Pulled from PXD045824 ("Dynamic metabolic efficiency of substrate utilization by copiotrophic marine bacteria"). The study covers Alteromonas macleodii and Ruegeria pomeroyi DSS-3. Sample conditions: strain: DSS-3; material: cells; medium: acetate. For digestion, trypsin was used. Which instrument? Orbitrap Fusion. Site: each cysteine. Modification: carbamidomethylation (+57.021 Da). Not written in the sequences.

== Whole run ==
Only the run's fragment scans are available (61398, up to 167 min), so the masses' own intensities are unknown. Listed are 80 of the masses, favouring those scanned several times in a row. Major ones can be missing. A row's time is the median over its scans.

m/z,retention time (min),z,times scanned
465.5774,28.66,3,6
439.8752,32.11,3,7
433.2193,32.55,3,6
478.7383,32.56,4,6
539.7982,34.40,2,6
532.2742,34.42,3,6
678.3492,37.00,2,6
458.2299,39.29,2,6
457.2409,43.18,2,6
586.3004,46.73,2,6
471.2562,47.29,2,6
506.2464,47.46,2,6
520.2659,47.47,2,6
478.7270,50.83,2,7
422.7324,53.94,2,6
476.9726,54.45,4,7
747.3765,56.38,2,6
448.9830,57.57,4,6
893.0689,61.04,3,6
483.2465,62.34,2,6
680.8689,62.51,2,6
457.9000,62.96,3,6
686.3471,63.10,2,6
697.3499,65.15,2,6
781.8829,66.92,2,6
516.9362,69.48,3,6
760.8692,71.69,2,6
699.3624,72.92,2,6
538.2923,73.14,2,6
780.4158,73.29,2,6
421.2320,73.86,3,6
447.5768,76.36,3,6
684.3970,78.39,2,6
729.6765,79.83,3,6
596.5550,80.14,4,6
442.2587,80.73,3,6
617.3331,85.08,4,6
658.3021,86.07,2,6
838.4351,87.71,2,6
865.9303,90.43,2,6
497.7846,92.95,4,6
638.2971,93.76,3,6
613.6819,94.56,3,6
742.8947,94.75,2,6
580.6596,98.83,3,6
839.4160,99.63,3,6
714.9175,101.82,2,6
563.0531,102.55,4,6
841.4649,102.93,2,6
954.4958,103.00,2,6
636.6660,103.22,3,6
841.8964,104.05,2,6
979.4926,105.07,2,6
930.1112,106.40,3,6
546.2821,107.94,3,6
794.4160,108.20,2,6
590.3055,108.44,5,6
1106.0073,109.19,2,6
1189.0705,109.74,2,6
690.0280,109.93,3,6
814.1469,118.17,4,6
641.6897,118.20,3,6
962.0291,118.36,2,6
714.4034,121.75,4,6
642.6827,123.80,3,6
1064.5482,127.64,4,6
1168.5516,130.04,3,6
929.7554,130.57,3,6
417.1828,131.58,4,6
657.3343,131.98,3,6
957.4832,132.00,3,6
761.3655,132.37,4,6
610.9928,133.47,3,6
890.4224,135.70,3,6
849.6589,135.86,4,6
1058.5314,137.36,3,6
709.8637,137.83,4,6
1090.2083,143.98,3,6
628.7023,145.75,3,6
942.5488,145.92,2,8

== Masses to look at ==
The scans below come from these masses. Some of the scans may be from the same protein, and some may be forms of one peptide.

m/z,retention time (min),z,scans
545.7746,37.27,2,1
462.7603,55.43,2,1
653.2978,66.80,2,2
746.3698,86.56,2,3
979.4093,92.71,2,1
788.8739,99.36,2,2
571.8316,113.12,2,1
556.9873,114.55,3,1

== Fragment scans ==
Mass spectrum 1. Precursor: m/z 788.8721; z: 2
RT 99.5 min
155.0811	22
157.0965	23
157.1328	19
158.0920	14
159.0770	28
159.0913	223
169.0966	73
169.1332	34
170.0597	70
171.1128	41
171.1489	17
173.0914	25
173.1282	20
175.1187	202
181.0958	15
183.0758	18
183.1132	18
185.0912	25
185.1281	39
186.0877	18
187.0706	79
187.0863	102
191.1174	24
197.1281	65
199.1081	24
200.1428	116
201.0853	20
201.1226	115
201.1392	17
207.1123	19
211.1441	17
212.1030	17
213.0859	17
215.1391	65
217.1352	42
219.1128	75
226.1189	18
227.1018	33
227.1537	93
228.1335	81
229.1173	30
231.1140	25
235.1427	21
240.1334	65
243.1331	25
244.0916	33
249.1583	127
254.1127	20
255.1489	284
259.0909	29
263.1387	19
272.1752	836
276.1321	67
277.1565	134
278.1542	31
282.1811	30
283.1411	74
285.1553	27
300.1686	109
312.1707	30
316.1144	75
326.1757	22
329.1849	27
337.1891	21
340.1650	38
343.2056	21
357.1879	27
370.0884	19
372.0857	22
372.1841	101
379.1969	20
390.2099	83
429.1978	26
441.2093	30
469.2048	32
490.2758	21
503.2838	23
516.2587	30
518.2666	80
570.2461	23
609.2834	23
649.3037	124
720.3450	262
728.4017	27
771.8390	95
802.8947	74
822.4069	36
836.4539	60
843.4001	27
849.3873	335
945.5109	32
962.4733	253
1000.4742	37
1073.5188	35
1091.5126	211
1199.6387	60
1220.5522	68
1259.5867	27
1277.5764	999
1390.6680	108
Interpreted peaks: y12 (1277.5764), a2 (272.1752), y8 (849.3873), y7 (720.3450), y9 (962.4733), imm(W) (159.0913), y10 (1091.5126), y1 (175.1187), y6 (649.3037), b2 (300.1686), y13 (1390.6680), y4 (390.2099), y5 (518.2666), internal-GE (187.0706), internal-GEE (316.1144), y11 (1220.5522), internal-EI-CO (215.1391), internal-IG (171.1128), internal-EE (259.0909), internal-GT (159.0770), b3 (357.1879), internal-IGEE (429.1978), internal-EA-CO (173.0914), internal-EI (243.1331), internal-EA (201.0853), internal-EA-H2O (183.0758), internal-QG (186.0877), y1-NH3 (158.0920)
Interpretation: WIGEEIEAMQGGTR, probability 99%
Source protein: DNA 3'-5' helicase (SPO1174, Q5LU84)

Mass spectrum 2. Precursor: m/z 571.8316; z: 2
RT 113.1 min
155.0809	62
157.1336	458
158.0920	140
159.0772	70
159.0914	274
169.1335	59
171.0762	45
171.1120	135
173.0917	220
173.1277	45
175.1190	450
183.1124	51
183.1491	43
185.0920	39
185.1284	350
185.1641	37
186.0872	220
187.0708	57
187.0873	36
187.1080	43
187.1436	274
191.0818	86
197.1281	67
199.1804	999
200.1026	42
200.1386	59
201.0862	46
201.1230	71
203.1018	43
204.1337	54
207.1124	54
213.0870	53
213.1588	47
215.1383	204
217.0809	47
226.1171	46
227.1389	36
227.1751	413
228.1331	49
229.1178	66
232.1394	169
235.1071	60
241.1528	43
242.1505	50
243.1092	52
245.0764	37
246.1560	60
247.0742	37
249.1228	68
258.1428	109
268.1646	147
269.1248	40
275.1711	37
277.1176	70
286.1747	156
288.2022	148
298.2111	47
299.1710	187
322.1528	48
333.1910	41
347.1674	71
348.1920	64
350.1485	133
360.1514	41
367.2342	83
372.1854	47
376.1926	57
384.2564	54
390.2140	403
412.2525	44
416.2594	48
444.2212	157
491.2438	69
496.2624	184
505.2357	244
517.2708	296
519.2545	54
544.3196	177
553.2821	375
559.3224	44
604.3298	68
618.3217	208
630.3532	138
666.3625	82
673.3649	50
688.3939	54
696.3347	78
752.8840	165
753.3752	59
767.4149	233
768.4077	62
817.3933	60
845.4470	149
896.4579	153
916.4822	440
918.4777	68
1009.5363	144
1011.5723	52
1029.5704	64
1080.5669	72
Interpreted peaks: a2 (199.1804), y8 (916.4822), b2 (227.1751), y3 (390.2140), imm(W) (159.0914), y4 (505.2357), y5 (618.3217), internal-LAN (299.1710), y7 (845.4470), y9 (1029.5704), a4 (384.2564), y9-H2O (1011.5723), b3 (298.2111), b4 (412.2525), y2 (333.1910)
Interpretation: LLANIIDGWK, probability 99%
Source protein: DNA 3'-5' helicase (SPO1174, Q5LU84)
Further peaks fit a co-eluting peptide: ALTALYALETLGPSHR, charge 3, m/z 571.65; its peaks: y1 (175.1190), b2 (185.1284), b3 (286.1747), y4 (496.2624), y5 (553.2821), y6 (666.3625), y7 (767.4149), y8 (896.4579), y9 (1009.5363)

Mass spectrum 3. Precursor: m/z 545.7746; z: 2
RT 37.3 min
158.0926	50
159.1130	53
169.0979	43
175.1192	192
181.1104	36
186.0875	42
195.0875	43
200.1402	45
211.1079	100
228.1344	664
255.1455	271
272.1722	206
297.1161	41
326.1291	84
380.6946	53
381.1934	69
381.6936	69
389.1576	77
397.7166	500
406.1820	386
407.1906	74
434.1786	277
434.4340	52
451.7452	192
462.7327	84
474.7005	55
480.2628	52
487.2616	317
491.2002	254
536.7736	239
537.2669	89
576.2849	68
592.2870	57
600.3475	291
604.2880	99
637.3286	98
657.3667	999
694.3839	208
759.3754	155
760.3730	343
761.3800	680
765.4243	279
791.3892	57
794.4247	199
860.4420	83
Interpreted peaks: y6 (657.3667), y7++ (397.7166), a4 (406.1820), y4 (487.2616), y5 (600.3475), b4 (434.1786), y2-NH3 (255.1455), b5 (491.2002), precursor-H2O++ (536.7736), y2 (272.1722), y7 (794.4247), y1 (175.1192), b6 (604.2880), precursor-NH3++ (537.2669), y1-NH3 (158.0926), internal-HG (195.0875), internal-GQ (186.0875), b3 (297.1161)
Interpretation: [Gln->pyro-Glu]-QGQHGLSQPR, probability 99%
Source protein: DNA 3'-5' helicase (SPO1174, Q5LU84)

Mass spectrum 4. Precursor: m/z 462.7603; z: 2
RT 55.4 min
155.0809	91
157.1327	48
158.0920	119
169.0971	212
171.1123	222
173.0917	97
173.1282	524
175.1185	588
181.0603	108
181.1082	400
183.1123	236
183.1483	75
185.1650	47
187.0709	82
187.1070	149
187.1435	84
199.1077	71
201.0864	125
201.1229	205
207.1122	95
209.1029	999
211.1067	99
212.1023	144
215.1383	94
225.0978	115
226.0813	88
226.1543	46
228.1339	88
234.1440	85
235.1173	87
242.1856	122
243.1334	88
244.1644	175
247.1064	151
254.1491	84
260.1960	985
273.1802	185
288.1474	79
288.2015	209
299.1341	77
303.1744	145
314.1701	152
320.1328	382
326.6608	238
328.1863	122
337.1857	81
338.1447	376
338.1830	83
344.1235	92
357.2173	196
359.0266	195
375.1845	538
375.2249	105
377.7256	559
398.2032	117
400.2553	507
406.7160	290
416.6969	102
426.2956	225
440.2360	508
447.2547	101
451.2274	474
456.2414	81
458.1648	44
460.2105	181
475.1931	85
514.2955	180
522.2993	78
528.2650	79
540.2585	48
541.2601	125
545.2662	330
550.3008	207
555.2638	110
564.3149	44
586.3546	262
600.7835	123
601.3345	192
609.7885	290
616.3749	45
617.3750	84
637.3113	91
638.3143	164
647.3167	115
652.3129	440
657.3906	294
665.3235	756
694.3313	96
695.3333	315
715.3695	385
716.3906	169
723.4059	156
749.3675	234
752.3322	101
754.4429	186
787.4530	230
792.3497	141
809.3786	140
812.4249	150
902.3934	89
Interpreted peaks: b2 (209.1029), y2 (260.1960), b6 (665.3235), b4 (451.2274), a2 (181.1082), b3-H2O (320.1328), b3 (338.1447), y7 (787.4530), b5 (550.3008), internal-AEL (314.1701), y2-H2O (242.1856), internal-LVD (328.1863), b6-H2O (647.3167), y3 (375.2249), a5 (522.2993)
Interpretation: HAELVDLK, probability 99%
Source protein: DNA 3'-5' helicase (SPO1174, Q5LU84)

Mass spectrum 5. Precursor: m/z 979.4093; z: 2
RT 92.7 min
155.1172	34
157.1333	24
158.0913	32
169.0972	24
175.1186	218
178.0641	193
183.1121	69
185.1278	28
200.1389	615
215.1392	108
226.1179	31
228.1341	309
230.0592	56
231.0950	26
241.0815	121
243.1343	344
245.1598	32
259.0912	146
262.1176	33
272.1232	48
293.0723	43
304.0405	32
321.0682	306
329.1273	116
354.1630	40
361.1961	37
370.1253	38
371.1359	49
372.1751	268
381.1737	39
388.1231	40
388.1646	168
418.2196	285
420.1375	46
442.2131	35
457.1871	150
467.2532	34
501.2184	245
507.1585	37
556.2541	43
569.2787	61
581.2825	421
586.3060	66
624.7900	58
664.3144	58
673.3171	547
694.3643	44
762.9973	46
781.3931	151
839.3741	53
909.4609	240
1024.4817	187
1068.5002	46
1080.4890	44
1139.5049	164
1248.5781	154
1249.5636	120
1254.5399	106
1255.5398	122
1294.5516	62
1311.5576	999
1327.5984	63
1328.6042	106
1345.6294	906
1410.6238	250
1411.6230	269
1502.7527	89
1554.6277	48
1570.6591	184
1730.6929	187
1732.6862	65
Interpreted peaks: y11 (1311.5576), a2 (200.1389), y4 (581.2825), b2 (228.1341), internal-CC (321.0682), y3 (418.2196), y12 13C (1411.6230), y12 (1410.6238), y7 (909.4609), y1 (175.1186), y14 (1730.6929), y8 (1024.4817), y13 (1570.6591), b3 (388.1646), y9 (1139.5049), y6 (781.3931), y10 13C (1255.5398), y10 (1254.5399), b3-NH3 (371.1359), internal-VGD (272.1232), internal-CCV (420.1375), y5 (694.3643), internal-CC-CO (293.0723), y2 (361.1961), y1-NH3 (158.0913)
Interpretation: NICCVGDDDQSIYGWR, probability 99%
Source protein: DNA 3'-5' helicase (SPO1174, Q5LU84)

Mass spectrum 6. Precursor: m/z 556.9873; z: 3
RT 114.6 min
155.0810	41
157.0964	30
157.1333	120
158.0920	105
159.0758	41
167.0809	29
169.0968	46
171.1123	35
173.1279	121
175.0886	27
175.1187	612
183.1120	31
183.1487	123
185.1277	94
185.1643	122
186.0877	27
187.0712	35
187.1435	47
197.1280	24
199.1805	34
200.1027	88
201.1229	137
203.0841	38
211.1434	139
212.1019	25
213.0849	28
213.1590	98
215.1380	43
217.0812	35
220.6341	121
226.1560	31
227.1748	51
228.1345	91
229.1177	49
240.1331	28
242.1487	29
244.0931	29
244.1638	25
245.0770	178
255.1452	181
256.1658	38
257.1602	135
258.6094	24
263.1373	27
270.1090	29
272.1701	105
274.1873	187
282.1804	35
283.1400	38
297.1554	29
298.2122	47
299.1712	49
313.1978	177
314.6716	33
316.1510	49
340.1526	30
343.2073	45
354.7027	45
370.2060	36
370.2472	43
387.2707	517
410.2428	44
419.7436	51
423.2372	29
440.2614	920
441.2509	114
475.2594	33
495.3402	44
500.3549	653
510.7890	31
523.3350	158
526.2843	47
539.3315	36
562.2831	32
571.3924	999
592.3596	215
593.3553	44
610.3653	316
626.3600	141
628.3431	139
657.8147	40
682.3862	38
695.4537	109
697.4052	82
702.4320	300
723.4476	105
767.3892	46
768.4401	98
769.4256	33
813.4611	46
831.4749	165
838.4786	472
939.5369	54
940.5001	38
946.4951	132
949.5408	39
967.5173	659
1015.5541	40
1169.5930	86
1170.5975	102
Interpreted peaks: y5 (571.3924), b9 (967.5173), y4 (500.3549), y1 (175.1187), y3 (387.2707), b8 (838.4786), b6 (610.3653), y6 (702.4320), b6-H2O (592.3596), y2 (274.1873), internal-DE (245.0770), b3 (313.1978), y7 (831.4749), b5 (523.3350), internal-PI (211.1434), internal-IS (201.1229), y2-NH3 (257.1602), y8 (946.4951), internal-PI-CO (183.1487), internal-LV-CO (185.1643), internal-IS-CO (173.1279), internal-AI-CO (157.1333), a7 (695.4537), y1-NH3 (158.0920), b7 (723.4476), b11 13C (1170.5975), internal-LV (213.1590), internal-AI (185.1277), b11 (1169.5930), b8++ (419.7436), internal-IL (227.1748), internal-SLD (316.1510), internal-LD (229.1177), internal-PISLD (526.2843), internal-AIL (298.2122), y7-H2O (813.4611), y6-NH3++ (343.2073), a5 (495.3402), y3-NH3 (370.2472), internal-MA (203.0841), internal-DE-CO (217.0812), internal-IL-CO (199.1805), b9-H2O++ (475.2594), internal-IS-H2O (183.1120), b2 (157.0964), internal-MA-CO (175.0886)
Interpretation: GVRPISLDEMAILVR, probability 99%
Source protein: DNA 3'-5' helicase (SPO1174, Q5LU84)
Further peaks fit a co-eluting peptide: AALNAPLAQVQALQAAASVPAPR, charge 4, m/z 557.82; its peaks: b3 (256.1658), y2 (272.1701), b4 (370.2060), y4 (440.2614), y5 (539.3315), y6 (626.3600), y8 (768.4401), b10 (949.5408)

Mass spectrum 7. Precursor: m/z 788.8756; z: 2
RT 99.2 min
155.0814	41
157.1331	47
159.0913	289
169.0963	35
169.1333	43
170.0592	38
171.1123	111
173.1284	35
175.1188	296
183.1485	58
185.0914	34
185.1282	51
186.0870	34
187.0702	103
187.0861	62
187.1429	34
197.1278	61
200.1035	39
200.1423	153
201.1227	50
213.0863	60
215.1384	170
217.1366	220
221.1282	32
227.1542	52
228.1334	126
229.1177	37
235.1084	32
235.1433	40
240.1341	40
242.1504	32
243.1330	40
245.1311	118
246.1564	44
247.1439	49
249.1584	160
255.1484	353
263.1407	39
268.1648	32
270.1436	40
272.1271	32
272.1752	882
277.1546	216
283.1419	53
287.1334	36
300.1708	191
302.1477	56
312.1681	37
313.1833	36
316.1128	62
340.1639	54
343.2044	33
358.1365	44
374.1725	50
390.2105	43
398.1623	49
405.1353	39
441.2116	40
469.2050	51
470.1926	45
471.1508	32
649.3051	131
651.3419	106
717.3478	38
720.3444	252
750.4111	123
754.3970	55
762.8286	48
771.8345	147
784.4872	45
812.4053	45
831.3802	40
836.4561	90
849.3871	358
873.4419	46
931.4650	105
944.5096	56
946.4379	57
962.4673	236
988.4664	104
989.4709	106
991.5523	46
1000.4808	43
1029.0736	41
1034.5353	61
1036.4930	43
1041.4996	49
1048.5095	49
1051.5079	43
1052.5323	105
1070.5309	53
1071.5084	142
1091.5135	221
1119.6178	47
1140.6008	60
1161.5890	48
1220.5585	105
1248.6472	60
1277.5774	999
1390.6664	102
Same precursor as scan 1 and at about the same time. Shared peaks include scan 1's y6, y7, y8, y9, y10, y11, y12 and y13.
Interpreted peaks: y12 (1277.5774), a2 (272.1752), y8 (849.3871), y1 (175.1188), imm(W) (159.0913), y7 (720.3444), y9 (962.4673), y10 (1091.5135), b2 (300.1708), internal-EI-CO (215.1384), y6 (649.3051), internal-IG (171.1123), y11 (1220.5585), internal-GE (187.0702), y13 (1390.6664), internal-GEE (316.1128), y4 (390.2105), internal-EI (243.1330), y8-H2O (831.3802), internal-QG (186.0870)
Interpretation: WIGEEIEAMQGGTR, probability 99%
Source protein: DNA 3'-5' helicase (SPO1174, Q5LU84)

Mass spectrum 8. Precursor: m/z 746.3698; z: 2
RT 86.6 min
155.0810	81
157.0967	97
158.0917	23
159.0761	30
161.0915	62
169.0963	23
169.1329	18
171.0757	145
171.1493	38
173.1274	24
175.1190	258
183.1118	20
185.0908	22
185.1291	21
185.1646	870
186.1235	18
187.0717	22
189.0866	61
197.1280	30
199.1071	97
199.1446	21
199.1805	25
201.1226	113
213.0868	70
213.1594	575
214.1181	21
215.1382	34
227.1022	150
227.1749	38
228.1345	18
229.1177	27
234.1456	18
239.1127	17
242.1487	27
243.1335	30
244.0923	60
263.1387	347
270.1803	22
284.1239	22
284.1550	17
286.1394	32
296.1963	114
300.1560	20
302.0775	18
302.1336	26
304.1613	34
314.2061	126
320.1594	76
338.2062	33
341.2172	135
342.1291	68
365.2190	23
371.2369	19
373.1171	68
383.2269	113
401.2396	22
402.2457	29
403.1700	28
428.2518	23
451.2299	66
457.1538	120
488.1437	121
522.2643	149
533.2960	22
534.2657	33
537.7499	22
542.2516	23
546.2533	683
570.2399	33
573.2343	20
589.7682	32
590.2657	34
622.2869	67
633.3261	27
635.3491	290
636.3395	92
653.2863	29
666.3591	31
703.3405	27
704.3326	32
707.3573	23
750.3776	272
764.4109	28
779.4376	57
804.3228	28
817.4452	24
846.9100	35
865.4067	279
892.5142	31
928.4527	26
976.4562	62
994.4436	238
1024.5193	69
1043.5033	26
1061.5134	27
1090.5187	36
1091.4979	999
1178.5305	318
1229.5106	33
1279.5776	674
Interpreted peaks: y9 (1091.4979), a2 (185.1646), y9++ (546.2533), y11 (1279.5776), b2 (213.1594), y10 (1178.5305), y5 (635.3491), y7 (865.4067), y6 (750.3776), y1 (175.1190), y8 (994.4436), internal-PE (227.1022), y4 (522.2643), internal-TS-H2O (171.0757), b3 (314.2061), internal-PEDD (457.1538), b3-H2O (296.1963), internal-VT (201.1226), b4-H2O (383.2269), internal-SP-CO (157.0967), internal-PE-CO (199.1071), internal-PED (342.1291), y3 (451.2299), internal-TS-CO (161.0915), internal-TS (189.0866), y10++ 13C (590.2657), y2 (304.1613), internal-PEDDL (570.2399), internal-TSP (286.1394), y10++ (589.7682), internal-DL (229.1177), internal-VT-CO (173.1274), y1-NH3 (158.0917), b4 (401.2396), internal-SP (185.0908), internal-LA (185.1291), internal-VT-H2O (183.1118), internal-DLA (300.1560)
Interpretation: LVTSPEDDLAFER, probability 99%
Source protein: DNA 3'-5' helicase (SPO1174, Q5LU84)

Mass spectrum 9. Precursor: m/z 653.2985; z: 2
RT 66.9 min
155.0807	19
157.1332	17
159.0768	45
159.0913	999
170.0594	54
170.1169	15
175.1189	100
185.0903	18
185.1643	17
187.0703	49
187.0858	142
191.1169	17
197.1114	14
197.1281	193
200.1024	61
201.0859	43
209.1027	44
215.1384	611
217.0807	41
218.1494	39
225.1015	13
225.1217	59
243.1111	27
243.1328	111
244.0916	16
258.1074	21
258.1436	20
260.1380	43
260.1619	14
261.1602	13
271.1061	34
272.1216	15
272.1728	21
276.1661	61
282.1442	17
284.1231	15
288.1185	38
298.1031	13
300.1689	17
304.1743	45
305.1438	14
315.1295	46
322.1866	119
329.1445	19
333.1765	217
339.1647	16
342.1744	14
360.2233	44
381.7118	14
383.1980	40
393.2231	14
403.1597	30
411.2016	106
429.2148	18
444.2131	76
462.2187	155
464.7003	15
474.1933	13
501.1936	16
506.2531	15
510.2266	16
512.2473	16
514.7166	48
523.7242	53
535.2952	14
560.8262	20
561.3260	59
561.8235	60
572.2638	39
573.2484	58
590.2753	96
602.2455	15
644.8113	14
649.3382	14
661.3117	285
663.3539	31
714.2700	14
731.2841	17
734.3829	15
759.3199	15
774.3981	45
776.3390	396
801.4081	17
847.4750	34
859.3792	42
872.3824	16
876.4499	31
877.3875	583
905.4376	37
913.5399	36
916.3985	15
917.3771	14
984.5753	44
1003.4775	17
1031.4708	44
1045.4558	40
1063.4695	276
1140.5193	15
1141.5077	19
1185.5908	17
Interpreted peaks: imm(W) (159.0913), a2 (215.1384), y8 (877.3875), y7 (776.3390), y6 (661.3117), y9 (1063.4695), y3 (333.1765), y4 (462.2187), b2 (243.1328), b3-H2O (411.2016), y5 (590.2753), y4-H2O (444.2131), internal-AQ (200.1024), b2-H2O (225.1217), y5-NH3 (573.2484), y9-NH3++ (523.7242), internal-DA (187.0703), internal-DAQ (315.1295), internal-DA-CO (159.0768), y8-H2O (859.3792), internal-TD (217.0807), y9-H2O (1045.4558), y5-H2O (572.2638), internal-TDA (288.1185), internal-WTD (403.1597), internal-LW-CO (272.1728), internal-QE (258.1074), y2-H2O (258.1436), internal-AQE (329.1445), b3 (429.2148), internal-LW (300.1689), b4-H2O (512.2473), y7-NH3 (759.3199), internal-WTDA (474.1933)
Interpretation: ELWTDAQEGEK, probability 99%
Source protein: DNA 3'-5' helicase (SPO1174, Q5LU84)

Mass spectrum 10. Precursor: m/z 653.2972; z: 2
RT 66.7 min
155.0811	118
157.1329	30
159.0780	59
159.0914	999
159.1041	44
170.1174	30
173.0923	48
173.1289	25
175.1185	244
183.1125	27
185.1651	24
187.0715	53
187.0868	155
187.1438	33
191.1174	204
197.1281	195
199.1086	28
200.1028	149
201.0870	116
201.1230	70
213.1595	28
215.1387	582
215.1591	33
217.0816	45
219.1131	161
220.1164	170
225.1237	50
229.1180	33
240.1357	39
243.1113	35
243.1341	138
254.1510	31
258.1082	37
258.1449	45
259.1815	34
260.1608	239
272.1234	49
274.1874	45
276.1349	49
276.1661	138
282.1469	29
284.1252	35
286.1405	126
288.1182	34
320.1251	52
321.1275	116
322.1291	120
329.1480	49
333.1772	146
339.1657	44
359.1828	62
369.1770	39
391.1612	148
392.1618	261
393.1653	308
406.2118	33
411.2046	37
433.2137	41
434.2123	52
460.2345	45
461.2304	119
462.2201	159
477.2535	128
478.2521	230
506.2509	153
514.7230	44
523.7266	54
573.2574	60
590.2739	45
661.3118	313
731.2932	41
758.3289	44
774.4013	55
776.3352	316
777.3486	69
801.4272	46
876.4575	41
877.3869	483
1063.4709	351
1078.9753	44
Same precursor as scan 9 and at about the same time. Recurring here: that scan's b2, y3, y4, y5, y6, y7, y8 and y9.
Interpreted peaks: imm(W) (159.0914), a2 (215.1387), y8 (877.3869), y9 (1063.4709), y7 (776.3352), y6 (661.3118), y4 (462.2201), internal-AQ (200.1028), y3 (333.1772), b2 (243.1341), y5-NH3 (573.2574), internal-DA-CO (159.0780), y9-NH3++ (523.7266), internal-DA (187.0715), b2-H2O (225.1237), internal-AQE (329.1480), y5 (590.2739), internal-TD (217.0816), y2-H2O (258.1449), y7-H2O (758.3289), internal-QE (258.1082), b3-H2O (411.2046), internal-TDA (288.1182)
Interpretation: ELWTDAQEGEK, probability 90%
Source protein: DNA 3'-5' helicase (SPO1174, Q5LU84)

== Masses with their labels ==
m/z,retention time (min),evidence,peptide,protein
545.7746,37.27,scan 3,[Gln->pyro-Glu]-QGQHGLSQPR,DNA 3'-5' helicase (Q5LU84)
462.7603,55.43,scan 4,HAELVDLK,DNA 3'-5' helicase (Q5LU84)
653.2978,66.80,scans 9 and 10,ELWTDAQEGEK,DNA 3'-5' helicase (Q5LU84)
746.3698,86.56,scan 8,LVTSPEDDLAFER,DNA 3'-5' helicase (Q5LU84)
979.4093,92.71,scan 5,NICCVGDDDQSIYGWR,DNA 3'-5' helicase (Q5LU84)
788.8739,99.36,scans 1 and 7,WIGEEIEAMQGGTR,DNA 3'-5' helicase (Q5LU84)
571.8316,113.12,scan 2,LLANIIDGWK,DNA 3'-5' helicase (Q5LU84)
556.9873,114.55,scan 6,GVRPISLDEMAILVR,DNA 3'-5' helicase (Q5LU84)

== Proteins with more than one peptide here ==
- Scans 1, 2, 3, 4, 5, 6, 7, 8, 9 and 10: 8 peptides of DNA 3'-5' helicase (SPO1174, Q5LU84). These scans cover residues 123-130, 163-172, 265-280, 330-340, 355-383, 425-437 and 725-734 of its 798 residues.